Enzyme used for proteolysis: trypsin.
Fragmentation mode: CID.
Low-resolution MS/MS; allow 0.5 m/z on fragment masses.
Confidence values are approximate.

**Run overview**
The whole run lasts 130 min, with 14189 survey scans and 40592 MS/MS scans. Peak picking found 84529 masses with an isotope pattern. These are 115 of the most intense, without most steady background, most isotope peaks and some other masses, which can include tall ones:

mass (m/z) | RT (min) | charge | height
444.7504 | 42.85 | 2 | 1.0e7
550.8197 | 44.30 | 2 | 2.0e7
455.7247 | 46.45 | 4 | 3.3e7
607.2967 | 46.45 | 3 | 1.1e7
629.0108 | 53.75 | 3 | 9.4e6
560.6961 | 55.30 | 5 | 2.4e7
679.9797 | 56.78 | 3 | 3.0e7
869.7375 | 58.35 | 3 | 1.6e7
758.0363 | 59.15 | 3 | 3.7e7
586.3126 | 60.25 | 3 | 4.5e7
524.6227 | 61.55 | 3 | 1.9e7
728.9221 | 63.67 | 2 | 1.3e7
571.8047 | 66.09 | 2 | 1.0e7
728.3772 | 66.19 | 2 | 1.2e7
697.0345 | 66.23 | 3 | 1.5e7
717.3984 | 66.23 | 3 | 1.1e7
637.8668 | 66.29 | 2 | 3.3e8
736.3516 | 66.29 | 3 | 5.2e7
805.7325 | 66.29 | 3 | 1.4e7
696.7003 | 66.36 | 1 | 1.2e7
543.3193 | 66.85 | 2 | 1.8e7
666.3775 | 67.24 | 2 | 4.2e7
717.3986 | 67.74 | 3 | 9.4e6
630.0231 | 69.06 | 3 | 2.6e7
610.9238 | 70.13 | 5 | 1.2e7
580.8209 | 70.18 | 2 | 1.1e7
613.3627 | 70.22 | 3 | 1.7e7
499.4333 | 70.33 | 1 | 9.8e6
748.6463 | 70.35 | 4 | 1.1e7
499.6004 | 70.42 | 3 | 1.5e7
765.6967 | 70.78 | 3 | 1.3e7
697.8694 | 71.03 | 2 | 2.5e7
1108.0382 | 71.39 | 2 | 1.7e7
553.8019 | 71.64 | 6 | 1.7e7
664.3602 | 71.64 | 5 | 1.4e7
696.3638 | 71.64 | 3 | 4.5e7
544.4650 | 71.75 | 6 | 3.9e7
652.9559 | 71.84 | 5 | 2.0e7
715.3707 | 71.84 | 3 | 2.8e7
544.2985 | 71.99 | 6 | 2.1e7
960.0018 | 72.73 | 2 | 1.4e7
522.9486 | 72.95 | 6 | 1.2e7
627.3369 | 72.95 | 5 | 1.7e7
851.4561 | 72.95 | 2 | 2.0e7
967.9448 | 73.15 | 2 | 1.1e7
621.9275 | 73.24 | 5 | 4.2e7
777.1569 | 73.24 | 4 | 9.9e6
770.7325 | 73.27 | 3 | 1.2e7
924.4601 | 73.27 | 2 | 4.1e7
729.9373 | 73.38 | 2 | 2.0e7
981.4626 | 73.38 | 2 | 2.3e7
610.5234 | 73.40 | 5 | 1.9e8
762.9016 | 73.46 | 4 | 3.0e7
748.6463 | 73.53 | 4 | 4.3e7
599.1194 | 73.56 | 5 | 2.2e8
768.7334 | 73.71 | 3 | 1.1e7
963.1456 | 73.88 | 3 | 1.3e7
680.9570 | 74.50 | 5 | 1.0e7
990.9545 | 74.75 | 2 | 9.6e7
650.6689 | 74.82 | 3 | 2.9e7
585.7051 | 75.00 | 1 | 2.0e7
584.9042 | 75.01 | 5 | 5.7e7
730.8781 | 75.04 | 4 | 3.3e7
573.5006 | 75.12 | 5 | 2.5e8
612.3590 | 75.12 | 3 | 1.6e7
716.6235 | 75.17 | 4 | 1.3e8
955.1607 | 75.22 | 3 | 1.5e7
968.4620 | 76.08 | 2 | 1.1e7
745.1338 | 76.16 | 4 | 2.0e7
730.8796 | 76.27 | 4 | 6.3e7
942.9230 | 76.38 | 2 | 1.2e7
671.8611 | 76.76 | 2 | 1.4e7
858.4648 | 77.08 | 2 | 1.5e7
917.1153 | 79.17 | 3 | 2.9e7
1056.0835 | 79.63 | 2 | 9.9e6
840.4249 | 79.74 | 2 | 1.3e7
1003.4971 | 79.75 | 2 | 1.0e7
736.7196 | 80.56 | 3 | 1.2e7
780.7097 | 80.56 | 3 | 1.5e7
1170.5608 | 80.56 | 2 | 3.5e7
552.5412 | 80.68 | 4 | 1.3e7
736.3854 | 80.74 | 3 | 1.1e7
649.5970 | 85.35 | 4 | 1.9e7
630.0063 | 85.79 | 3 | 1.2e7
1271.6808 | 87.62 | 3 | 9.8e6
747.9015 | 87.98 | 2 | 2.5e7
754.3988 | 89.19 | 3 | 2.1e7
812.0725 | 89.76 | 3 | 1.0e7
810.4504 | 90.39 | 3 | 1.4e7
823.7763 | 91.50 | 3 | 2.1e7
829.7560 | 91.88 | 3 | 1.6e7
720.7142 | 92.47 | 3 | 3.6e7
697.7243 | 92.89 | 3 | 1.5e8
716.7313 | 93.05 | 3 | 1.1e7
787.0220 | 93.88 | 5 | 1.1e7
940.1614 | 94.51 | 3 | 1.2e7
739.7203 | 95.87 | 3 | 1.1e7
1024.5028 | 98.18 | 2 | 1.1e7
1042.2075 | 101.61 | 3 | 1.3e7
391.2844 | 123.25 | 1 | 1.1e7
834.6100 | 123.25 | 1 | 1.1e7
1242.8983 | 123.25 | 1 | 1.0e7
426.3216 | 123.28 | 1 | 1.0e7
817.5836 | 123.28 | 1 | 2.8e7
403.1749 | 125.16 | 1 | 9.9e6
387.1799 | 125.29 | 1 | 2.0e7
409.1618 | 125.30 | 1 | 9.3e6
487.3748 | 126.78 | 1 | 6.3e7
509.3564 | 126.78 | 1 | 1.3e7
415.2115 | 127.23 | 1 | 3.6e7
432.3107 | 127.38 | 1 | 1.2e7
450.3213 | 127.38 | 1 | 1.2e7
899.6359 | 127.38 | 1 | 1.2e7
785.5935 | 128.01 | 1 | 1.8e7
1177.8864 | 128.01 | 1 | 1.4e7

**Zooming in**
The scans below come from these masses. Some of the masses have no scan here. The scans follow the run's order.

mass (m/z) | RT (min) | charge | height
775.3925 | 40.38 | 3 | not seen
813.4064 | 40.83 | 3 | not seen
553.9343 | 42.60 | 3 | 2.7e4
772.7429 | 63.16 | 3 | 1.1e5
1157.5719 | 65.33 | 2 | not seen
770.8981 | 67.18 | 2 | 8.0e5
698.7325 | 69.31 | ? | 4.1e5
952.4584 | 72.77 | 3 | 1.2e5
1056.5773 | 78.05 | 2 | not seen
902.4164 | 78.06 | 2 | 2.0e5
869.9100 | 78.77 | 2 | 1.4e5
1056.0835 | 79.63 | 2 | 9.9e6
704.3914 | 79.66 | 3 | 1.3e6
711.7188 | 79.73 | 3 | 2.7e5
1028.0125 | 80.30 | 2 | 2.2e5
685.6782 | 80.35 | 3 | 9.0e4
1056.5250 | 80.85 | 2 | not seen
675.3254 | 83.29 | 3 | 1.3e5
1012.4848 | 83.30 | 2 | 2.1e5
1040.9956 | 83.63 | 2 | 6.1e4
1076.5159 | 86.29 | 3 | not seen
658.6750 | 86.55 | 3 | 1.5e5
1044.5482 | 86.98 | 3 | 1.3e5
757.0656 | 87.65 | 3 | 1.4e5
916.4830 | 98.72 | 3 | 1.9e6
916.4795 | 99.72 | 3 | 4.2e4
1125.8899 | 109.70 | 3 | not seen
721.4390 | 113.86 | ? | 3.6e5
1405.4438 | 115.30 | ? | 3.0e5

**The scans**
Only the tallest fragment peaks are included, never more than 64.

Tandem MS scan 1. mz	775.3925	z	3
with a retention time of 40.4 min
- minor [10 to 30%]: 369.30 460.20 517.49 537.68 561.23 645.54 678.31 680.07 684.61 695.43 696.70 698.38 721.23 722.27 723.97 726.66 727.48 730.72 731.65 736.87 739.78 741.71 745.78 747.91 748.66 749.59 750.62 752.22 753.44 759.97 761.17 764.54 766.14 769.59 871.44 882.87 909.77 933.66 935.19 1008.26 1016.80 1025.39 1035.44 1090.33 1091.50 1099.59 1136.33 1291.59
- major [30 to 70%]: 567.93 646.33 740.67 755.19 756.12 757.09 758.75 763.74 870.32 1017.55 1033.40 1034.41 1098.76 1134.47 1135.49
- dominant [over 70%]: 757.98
Rank 1: NPVVHKEMVSLGDSNSHSMKK - probable, 85%
Marked peaks:
mz,ion
561.23,b10 2+
769.59,prec-H2O 3+
935.19,b8
1025.39,b19 2+
1033.40,y9
1034.41,b9
1035.44,b9 isotope
1090.33,y10
1291.59,b12

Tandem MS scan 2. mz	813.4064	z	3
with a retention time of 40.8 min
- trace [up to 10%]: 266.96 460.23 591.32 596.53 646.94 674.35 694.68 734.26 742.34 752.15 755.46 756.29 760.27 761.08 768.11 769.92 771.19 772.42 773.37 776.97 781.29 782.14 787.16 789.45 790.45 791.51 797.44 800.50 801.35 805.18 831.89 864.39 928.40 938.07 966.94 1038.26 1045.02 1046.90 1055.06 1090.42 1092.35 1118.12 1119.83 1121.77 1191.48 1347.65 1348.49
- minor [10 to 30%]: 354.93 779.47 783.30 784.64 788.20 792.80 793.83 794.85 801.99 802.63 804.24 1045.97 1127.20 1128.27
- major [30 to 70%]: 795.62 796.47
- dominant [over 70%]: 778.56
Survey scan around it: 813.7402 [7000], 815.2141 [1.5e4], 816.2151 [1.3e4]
Rank 1: GLPGAVGEPGAKGAMGPAGPDGHQGPR - possible, 40%
Marked peaks:
mz,ion
674.35,y14 2+
778.56,b9
779.47,b9 isotope
802.63,y17 2+
1191.48,y26 2+
1347.65,y14
1348.49,y14 isotope

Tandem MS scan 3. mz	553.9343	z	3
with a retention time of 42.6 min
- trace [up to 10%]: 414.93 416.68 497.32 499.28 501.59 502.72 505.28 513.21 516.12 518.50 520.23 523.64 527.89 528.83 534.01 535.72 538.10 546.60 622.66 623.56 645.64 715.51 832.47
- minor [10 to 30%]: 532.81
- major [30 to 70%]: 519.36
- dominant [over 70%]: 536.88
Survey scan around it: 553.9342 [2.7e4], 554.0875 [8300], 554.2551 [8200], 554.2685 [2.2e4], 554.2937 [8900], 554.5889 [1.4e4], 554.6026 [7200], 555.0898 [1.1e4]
Rank 1: no peptide assigned

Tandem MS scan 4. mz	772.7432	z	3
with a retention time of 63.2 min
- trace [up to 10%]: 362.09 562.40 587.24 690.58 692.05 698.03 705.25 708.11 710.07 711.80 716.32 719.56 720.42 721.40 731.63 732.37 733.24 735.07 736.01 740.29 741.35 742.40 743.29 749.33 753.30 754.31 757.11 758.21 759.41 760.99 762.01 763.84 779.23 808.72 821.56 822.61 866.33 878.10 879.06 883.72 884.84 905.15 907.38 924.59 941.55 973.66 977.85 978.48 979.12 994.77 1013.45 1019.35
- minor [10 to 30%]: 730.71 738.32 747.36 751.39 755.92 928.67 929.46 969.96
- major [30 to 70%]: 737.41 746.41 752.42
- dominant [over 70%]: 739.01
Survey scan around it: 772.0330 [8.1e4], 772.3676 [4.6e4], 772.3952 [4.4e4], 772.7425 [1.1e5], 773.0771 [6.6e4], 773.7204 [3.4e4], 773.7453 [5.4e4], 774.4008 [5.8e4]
Rank 1: (-17.03)-QLHVTLAYHFQASHLPTLEK - probable, 90%
Marked peaks:
mz,ion
362.09,b3
587.24,y5
746.41,b7
747.36,b7 isotope
821.56,y14 2+
878.10,y15 2+
924.59,y8
928.67,y16 2+

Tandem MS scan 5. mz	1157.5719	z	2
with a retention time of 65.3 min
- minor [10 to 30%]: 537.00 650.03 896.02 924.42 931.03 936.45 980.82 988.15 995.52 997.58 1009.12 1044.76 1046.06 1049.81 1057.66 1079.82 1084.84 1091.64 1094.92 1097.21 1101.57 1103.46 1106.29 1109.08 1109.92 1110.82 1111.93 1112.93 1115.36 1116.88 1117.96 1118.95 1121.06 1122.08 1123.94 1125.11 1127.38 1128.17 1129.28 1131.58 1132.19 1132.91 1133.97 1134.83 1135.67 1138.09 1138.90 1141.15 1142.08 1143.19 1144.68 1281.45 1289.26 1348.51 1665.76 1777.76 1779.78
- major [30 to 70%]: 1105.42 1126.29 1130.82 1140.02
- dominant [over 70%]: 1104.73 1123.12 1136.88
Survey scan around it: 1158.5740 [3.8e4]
Rank 1: SITLFVQEDRAQLYIDC(+57.02)DK - probable, 90%
Marked peaks:
mz,ion
537.00,y4
650.03,y5
1057.66,y17 2+
1281.45,y10
1777.76,b15

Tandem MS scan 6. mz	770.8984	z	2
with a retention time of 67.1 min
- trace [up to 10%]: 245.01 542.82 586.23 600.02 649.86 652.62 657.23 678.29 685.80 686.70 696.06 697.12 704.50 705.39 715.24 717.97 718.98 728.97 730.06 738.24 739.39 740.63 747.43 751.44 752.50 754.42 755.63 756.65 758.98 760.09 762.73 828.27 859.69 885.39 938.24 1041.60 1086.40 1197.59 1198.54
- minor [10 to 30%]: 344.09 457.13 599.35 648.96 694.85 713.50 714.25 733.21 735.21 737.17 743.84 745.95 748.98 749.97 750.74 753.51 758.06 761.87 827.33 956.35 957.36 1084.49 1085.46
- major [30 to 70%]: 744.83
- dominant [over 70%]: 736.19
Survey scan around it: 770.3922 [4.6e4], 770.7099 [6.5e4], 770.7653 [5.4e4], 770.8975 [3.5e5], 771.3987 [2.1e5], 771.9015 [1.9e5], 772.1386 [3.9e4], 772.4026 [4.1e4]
Rank 1: DEVIKELQEFYK - confident, 99%
Marked peaks:
mz,ion
245.01,b2
344.09,b3
457.13,y3 or b4
586.23,y4
599.35,y9 2+
648.96,y10 2+
713.50,y11 2+
714.25,y5 or b6
761.87,prec-H2O 2+
827.33,y6 or b7
956.35,y7
957.36,y7 isotope
1084.49,y8 or b9
1197.59,y9
1198.54,y9 isotope

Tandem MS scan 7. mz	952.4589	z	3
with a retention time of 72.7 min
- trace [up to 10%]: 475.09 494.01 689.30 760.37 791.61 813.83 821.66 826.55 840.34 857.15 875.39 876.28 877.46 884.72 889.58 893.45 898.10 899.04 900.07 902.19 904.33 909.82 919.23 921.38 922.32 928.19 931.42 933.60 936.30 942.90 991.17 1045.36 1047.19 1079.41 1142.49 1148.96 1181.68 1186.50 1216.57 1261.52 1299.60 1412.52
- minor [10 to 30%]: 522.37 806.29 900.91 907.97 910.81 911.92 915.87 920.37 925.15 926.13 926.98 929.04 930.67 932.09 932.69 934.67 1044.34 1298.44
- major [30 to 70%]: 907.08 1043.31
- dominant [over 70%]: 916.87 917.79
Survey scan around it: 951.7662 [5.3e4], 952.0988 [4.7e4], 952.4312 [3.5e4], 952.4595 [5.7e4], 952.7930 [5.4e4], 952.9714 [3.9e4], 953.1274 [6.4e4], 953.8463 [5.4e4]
Rank 1: (+57.02)-IGRYNLTPTIFFC(+57.02)ATPPDDGNLC(+57.02)R - unlikely, 35%
Marked peaks:
mz,ion
522.37,y9 2+
875.39,b7
898.10,b15-H2O 2+
907.08,b15 2+
991.17,y17 2+
1043.31,y9
1044.34,y9 isotope
1186.50,b10

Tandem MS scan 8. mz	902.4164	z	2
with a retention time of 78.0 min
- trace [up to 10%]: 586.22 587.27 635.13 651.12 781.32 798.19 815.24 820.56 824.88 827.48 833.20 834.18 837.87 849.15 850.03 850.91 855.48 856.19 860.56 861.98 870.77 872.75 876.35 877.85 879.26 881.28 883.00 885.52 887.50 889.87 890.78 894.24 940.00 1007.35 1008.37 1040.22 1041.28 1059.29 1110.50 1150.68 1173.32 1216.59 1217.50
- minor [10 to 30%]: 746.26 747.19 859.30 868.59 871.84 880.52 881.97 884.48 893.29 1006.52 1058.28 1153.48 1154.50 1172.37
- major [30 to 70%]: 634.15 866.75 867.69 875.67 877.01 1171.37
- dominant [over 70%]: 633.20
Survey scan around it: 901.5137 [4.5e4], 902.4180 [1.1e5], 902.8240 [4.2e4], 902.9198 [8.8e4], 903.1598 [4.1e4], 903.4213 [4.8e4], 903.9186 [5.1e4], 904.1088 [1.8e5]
Rank 1: YEDQDFLFIPTMER - confident, 99%
Marked peaks:
mz,ion
633.20,y5
634.15,y5 isotope
651.12,b5
746.26,y6
747.19,y6 isotope
798.19,b6
876.35,y7-NH3
1006.52,y8
1007.35,y8 isotope
1058.28,b8
1059.29,b8 isotope
1153.48,y9
1171.37,b9
1172.37,b9 isotope

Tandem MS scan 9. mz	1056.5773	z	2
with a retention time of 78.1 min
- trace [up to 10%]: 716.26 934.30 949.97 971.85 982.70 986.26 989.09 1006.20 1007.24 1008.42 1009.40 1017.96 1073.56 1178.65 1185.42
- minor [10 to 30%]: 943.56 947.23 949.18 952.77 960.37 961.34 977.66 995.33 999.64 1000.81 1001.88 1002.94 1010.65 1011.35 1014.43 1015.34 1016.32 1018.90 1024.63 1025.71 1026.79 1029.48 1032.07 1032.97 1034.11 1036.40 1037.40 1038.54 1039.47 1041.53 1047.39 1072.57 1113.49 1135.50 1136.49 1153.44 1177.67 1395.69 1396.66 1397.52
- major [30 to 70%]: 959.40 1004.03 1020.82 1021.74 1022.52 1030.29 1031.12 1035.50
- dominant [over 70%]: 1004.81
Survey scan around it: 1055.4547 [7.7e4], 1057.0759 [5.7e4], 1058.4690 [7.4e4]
Rank 1: LTATAGDSPLLIGADN(+0.98)VLELK - possible, 55%
Marked peaks:
mz,ion
716.26,y6
959.40,y9
960.37,y9 isotope
1022.52,b11-H2O
1047.39,prec-H2O 2+
1072.57,y10
1073.56,y10 isotope
1395.69,y13

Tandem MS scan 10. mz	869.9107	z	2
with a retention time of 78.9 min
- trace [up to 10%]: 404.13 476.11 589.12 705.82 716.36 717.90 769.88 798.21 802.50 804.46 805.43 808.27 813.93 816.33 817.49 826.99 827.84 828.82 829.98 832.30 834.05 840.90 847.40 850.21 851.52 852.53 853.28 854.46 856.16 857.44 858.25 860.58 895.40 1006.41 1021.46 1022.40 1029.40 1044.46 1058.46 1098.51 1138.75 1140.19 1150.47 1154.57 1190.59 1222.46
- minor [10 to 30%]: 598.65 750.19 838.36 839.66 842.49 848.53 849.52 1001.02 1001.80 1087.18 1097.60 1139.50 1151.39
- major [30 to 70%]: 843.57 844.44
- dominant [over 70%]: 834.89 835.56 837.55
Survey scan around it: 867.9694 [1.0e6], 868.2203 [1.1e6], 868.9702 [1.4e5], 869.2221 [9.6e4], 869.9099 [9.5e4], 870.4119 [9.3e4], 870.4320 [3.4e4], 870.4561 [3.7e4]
Rank 1: (+57.02)-TSDDIESAFQALAEGK - possible, 40%
Marked peaks:
mz,ion
404.13,y4
476.11,b4
589.12,b5
716.36,y7
805.43,b7
858.25,b8-H2O
1021.46,y10
1022.40,y10 isotope
1150.47,y11
1151.39,b10
1222.46,b11

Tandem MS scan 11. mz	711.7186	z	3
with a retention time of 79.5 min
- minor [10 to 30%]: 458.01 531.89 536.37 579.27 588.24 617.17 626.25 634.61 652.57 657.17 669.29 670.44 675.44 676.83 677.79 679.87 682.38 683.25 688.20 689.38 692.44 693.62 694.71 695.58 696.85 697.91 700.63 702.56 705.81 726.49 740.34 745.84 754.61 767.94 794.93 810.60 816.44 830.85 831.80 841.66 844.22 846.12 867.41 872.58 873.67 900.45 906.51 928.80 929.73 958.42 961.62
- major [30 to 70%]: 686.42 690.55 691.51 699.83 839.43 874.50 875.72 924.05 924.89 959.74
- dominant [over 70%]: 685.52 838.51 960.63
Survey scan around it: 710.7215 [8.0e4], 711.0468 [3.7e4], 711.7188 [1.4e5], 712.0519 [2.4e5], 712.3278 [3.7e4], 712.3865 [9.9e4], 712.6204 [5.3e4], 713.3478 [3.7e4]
Rank 1: LTATAGDSPLLIGADNVLELK + a sodium ion in place of a proton (+21.982 Da) (site open) - possible, 40%
Marked peaks:
mz,ion
531.89,b11 2+
536.37,y10 2+
652.57,b14 2+
697.91,y13 2+
816.44,b17 2+
838.51,y16 2+
958.42,y9

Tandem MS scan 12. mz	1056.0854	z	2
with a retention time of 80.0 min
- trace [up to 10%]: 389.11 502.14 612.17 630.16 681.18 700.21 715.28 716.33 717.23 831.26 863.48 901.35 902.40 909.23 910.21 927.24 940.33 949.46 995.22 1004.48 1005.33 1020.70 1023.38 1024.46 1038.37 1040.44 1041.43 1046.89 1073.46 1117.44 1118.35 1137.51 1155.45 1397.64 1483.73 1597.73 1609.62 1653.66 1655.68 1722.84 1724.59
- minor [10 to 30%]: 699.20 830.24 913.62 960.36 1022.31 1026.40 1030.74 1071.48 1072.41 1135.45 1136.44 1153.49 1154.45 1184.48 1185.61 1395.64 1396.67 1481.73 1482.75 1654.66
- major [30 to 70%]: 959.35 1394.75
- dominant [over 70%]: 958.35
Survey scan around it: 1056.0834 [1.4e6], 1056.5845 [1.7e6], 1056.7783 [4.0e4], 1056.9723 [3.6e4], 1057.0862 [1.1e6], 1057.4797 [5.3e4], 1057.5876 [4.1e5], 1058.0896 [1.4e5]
Rank 1: LTATAGDSPLLIGADNVLELK - confident, 99%
Marked peaks:
mz,ion
389.11,y3
502.14,y4
612.17,b7-H2O
630.16,b7
699.20,b8-H2O
715.28,y6
717.23,b8
830.24,y7
831.26,y7 isotope
901.35,y8
902.40,y8 isotope
909.23,b10-H2O
913.62,y18 2+
927.24,b10
958.35,y9
959.35,y9 isotope
1040.44,b11
1041.43,b11 isotope
1046.89,prec-H2O 2+
1071.48,y10
1072.41,y10 isotope
1135.45,b12-H2O
1136.44,b12-H2O isotope
1153.49,b12
1154.45,b12 isotope
1184.48,y11
1185.61,y11 isotope
1394.75,y13
1395.64,y13 isotope
1481.73,y14
1609.62,b17
1653.66,y16
1722.84,b18

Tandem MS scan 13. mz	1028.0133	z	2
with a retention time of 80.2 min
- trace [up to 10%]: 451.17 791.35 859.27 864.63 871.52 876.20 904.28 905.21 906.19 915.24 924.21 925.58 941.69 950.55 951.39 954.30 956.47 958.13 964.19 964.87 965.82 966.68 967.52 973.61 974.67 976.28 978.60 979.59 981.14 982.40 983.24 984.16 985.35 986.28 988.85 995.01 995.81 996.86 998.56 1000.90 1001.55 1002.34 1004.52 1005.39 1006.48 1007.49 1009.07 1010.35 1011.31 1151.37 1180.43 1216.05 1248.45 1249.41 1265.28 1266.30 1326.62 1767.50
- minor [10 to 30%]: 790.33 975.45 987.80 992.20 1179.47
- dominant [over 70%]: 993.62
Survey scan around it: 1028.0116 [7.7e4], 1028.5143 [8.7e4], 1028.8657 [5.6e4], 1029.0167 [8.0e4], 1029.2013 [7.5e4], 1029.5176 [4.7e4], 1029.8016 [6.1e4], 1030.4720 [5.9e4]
Rank 1: LDVATDNFFQNPELYIR - probable, 90%
Marked peaks:
mz,ion
451.17,y3
790.33,y6
791.35,y6 isotope
859.27,b8-NH3
876.20,b8
904.28,y7
905.21,y7 isotope
1006.48,b9-NH3
1007.49,b9-NH3 isotope
1151.37,b10
1179.47,y9
1180.43,y9 isotope
1248.45,b11-NH3
1249.41,b11-NH3 isotope
1265.28,b11
1326.62,y10

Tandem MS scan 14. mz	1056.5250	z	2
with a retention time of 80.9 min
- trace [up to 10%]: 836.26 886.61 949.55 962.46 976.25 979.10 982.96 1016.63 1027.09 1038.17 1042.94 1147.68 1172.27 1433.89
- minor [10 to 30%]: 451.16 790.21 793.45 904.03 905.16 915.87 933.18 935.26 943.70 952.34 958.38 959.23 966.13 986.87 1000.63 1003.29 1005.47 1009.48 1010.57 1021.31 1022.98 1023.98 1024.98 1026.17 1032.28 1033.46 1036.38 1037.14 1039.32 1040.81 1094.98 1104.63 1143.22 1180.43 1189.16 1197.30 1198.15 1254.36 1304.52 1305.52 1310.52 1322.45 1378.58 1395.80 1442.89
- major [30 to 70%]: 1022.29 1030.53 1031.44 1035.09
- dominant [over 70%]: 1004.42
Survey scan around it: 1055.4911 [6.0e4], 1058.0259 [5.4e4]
Rank 1: (+57.02)-LDVATDNFFQNPELYIR - unlikely, 35%
Marked peaks:
mz,ion
451.16,y3
1304.52,b11-H2O
1305.52,b11-H2O isotope
1322.45,b11

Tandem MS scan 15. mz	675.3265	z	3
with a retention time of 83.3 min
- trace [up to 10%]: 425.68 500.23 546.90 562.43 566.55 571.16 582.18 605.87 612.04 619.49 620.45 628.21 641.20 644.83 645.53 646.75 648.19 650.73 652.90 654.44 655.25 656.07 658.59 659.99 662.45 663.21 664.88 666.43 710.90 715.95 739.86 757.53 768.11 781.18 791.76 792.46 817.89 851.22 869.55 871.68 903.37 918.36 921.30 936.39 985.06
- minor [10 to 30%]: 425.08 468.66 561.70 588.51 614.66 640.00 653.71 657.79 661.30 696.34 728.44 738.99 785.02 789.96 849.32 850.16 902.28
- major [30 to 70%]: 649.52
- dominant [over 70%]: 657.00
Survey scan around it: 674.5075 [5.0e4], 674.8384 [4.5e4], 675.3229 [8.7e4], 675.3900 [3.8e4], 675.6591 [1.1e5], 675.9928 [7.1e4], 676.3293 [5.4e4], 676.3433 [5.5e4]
Rank 1: ATC(+57.02)LEDLVWSPVAQFC(+57.02)K - probable, 90%
Marked peaks:
mz,ion
425.08,y7 2+
468.66,y8 2+
561.70,y9 2+
582.18,y4
588.51,b10 2+
789.96,y13 2+
849.32,y7
850.16,y7 isotope
902.28,b8
903.37,b8 isotope
936.39,y8

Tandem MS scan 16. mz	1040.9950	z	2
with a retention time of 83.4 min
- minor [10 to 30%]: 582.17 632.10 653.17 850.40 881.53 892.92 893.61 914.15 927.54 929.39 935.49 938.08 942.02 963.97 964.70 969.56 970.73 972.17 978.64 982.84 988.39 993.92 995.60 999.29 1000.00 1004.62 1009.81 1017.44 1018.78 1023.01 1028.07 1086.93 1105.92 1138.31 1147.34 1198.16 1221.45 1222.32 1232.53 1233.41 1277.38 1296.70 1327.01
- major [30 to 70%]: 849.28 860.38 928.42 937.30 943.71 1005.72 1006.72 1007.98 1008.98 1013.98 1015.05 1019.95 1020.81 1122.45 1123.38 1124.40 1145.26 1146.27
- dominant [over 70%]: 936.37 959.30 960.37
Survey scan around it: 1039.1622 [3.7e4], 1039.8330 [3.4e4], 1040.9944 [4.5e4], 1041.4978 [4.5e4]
Rank 1: (+57.02)-ATC(+57.02)LEDLVWSPVAQFC(+57.02)K - unlikely, 30%
Marked peaks:
mz,ion
582.17,y4
632.10,b5
653.17,y5
849.28,y7
850.40,y7 isotope
860.38,b7
936.37,y8
937.30,y8 isotope
959.30,b8
1122.45,y9
1123.38,y9 isotope
1221.45,y10
1222.32,y10 isotope
1232.53,b10
1233.41,b10 isotope

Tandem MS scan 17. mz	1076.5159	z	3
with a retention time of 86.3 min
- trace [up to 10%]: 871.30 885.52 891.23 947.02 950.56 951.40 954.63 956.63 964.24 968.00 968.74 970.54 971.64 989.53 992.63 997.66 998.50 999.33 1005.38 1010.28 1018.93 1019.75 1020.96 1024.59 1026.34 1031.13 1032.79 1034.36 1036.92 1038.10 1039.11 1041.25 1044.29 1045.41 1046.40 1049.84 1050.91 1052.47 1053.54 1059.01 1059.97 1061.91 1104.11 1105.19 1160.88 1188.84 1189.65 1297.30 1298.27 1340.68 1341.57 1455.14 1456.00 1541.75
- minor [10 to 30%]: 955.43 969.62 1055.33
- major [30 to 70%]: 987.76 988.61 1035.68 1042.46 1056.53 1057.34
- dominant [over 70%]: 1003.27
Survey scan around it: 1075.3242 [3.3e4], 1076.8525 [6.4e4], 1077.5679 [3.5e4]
Rank 1: (+42.01)-MFGGLSSWLGLKPPEGAAAEGEEPPSRDGDK - probable, 90%
Marked peaks:
mz,ion
871.30,y8
955.43,y19 2+
1018.93,y20 2+ or y30 3+
1104.11,y22 2+
1340.68,y26 2+

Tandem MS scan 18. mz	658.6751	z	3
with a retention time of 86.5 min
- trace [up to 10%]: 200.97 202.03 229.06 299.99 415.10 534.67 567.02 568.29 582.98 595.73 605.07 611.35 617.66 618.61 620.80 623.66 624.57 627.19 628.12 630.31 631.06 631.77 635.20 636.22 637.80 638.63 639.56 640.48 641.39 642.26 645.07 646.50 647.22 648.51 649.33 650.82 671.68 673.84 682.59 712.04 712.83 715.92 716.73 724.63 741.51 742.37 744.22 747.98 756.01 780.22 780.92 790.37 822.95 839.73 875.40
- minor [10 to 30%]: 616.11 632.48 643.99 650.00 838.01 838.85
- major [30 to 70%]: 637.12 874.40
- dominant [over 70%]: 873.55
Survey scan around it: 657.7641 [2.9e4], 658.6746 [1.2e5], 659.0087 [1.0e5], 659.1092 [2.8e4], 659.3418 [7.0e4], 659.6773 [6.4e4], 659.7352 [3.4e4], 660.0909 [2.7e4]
Rank 1: DLADELALVDVM(+57.02)EDKLK - unlikely, 20% or DLADELALVD(+57.02)VMEDKLK - unlikely, 10%
Marked peaks (first sequence):
mz,ion
229.06,b2
632.48,y5
715.92,y12 2+
838.01,y14 2+
873.55,y15 2+

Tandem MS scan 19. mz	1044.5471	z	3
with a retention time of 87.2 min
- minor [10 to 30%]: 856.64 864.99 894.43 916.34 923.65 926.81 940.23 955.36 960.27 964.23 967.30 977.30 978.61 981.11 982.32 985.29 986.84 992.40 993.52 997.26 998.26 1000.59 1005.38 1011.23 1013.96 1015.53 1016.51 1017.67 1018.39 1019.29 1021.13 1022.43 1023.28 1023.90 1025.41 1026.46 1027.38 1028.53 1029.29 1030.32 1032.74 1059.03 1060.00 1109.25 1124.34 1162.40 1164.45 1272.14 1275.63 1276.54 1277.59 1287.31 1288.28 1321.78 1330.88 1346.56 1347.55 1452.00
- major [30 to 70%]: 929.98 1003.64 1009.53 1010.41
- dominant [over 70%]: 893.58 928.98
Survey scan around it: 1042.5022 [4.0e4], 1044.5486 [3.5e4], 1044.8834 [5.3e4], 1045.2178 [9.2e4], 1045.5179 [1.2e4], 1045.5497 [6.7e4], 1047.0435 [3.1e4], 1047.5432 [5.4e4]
Rank 1: (+57.02)-TAELSPFIVFIAPTDQGTQTEALQQLQK - unlikely, 35%
Marked peaks:
mz,ion
893.58,y16 2+
916.34,b8
928.98,y17 2+
1015.53,b9
1059.03,y19 2+
1275.63,b11
1276.54,b11 isotope
1287.31,y23 2+
1330.88,y24 2+
1346.56,b12
1347.55,b12 isotope
1452.00,y26 2+

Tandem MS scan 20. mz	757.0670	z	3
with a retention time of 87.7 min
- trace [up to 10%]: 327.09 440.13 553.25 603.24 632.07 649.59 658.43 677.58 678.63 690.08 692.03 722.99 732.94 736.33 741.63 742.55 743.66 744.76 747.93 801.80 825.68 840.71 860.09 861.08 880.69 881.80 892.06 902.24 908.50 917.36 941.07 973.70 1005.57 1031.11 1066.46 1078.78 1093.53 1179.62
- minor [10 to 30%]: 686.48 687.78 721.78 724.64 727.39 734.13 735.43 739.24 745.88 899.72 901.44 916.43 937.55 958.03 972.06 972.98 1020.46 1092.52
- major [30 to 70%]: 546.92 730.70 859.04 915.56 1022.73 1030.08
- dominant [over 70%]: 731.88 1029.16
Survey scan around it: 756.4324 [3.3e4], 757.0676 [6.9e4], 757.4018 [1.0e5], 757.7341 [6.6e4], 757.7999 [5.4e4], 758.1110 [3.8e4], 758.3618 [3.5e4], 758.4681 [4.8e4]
Rank 1: IVNLLNDLYTRFDTLTDSR - confident, 99%
Marked peaks:
mz,ion
327.09,b3
440.13,b4
546.92,y9-H2O 2+
553.25,b5
649.59,b11-H2O 2+ or b6-H2O
658.43,b11 2+
686.48,y17 3+
687.78,y11 2+
731.88,b12 2+
735.43,y12-H2O 2+
744.76,y12 2+
801.80,y13 2+
859.04,y14 2+
915.56,y15 2+
972.06,y16 2+
1029.16,y17 2+
1078.78,y18 2+

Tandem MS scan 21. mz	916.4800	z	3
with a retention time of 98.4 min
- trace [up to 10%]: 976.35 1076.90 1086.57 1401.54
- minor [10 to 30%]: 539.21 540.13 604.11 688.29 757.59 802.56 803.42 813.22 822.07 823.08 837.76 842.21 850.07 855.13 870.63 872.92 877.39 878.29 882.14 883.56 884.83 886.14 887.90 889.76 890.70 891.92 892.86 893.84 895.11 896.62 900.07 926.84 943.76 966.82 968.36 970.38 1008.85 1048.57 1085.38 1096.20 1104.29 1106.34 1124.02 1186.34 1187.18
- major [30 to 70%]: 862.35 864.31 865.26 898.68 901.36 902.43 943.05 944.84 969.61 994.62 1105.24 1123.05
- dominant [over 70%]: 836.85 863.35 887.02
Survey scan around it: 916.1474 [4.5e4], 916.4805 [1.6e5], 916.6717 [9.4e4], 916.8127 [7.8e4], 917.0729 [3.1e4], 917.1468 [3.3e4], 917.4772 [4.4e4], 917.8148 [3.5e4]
Rank 1: AQIVFEDLN(+0.98)QELLEELPILYNSR - unlikely, 25% or AQIVFEDLNQ(+0.98)ELLEELPILYNSR - unlikely, 25% or AQIVFEDLNQELLEELPILYNSR with an M+1 precursor - unlikely, 10% or AQIVFEDLNQELLEELPILYN(+0.98)SR - unlikely, 5%
Marked peaks (first sequence):
mz,ion
539.21,y4
688.29,b6
803.42,b7
862.35,y7
887.02,b15 2+
943.76,b16 2+
1048.57,b18 2+
1096.20,b19-H2O 2+
1105.24,b19 2+
1401.54,b12

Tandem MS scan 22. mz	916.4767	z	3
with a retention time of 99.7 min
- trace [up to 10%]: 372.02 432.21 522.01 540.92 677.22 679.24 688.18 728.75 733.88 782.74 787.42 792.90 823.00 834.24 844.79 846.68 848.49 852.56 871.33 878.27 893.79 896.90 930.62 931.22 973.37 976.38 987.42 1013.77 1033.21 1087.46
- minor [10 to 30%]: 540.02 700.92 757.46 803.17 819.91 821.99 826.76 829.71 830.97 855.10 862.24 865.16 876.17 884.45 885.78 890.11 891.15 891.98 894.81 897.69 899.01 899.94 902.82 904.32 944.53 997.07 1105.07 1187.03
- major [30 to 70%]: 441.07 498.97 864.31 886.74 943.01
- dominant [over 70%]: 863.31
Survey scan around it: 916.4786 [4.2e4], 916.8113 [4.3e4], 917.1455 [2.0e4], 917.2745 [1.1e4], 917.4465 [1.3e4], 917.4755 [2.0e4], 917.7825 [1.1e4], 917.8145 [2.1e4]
Rank 1: AQIVFEDLNQELLEELPILYN(+0.98)SR - possible, 40%
Marked peaks:
mz,ion
432.21,y7 2+
688.18,b6
700.92,b12 2+
757.46,b13 2+
821.99,b14 2+
863.31,y7
864.31,y7 isotope
886.74,b15 2+
943.01,b16 2+
973.37,y16 2+
976.38,y8

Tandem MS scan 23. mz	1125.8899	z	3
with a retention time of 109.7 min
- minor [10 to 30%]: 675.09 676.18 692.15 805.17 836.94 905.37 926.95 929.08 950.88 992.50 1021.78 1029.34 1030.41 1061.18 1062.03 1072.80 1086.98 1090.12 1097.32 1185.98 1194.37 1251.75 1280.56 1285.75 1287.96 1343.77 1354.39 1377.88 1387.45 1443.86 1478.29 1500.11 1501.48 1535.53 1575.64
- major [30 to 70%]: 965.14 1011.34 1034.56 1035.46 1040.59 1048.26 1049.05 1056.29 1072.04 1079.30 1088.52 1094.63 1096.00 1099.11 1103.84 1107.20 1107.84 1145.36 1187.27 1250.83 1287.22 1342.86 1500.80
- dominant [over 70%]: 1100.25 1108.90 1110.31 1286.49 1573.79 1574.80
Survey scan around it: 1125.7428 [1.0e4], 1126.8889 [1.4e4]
Rank 1: (+57.02)-TAFDEAIAELDTLSEESYKDSTLIM(+15.99)QLLR - unlikely, 30%
Marked peaks:
mz,ion
692.15,b6
965.14,y16 2+
1021.78,y17 2+ or b18 2+
1072.04,y18 2+
1185.98,y20 2+
1187.27,b21 2+
1250.83,y21 2+
1286.49,y22 2+
1342.86,y23 2+
1500.11,y26 2+
1573.79,y27 2+

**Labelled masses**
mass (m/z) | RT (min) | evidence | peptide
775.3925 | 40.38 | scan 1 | NPVVHKEMVSLGDSNSHSMKK
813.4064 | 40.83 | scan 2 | GLPGAVGEPGAKGAMGPAGPDGHQGPR (only a guess)
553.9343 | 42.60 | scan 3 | unknown
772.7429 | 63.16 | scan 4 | (-17.03)-QLHVTLAYHFQASHLPTLEK
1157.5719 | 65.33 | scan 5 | SITLFVQEDRAQLYIDC(+57.02)DK
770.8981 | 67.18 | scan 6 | DEVIKELQEFYK
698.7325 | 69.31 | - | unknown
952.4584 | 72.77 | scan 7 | (+57.02)-IGRYNLTPTIFFC(+57.02)ATPPDDGNLC(+57.02)R (only a guess)
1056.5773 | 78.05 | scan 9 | LTATAGDSPLLIGADN(+0.98)VLELK (uncertain)
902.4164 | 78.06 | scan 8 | YEDQDFLFIPTMER
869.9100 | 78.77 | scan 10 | (+57.02)-TSDDIESAFQALAEGK (only a guess)
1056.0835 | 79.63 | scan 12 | LTATAGDSPLLIGADNVLELK
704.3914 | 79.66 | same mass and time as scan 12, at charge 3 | LTATAGDSPLLIGADNVLELK
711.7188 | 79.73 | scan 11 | LTATAGDSPLLIGADNVLELK and a sodium ion in place of a proton (+21.982 Da), position not fixed by the fragments (only a guess)
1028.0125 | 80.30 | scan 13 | LDVATDNFFQNPELYIR
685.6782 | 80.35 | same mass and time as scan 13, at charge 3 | LDVATDNFFQNPELYIR
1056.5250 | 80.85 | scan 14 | (+57.02)-LDVATDNFFQNPELYIR (only a guess)
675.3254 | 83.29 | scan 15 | ATC(+57.02)LEDLVWSPVAQFC(+57.02)K
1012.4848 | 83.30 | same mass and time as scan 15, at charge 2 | ATC(+57.02)LEDLVWSPVAQFC(+57.02)K
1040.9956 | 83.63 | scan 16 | (+57.02)-ATC(+57.02)LEDLVWSPVAQFC(+57.02)K (only a guess)
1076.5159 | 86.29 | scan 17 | (+42.01)-MFGGLSSWLGLKPPEGAAAEGEEPPSRDGDK
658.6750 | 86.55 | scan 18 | DLADELALVDVM(+57.02)EDKLK (only a guess)
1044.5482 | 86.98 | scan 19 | (+57.02)-TAELSPFIVFIAPTDQGTQTEALQQLQK (only a guess)
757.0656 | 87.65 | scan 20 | IVNLLNDLYTRFDTLTDSR
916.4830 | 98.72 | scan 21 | AQIVFEDLN(+0.98)QELLEELPILYNSR (only a guess)
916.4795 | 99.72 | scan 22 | AQIVFEDLNQELLEELPILYN(+0.98)SR (only a guess)
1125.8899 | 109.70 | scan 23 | (+57.02)-TAFDEAIAELDTLSEESYKDSTLIM(+15.99)QLLR (only a guess)
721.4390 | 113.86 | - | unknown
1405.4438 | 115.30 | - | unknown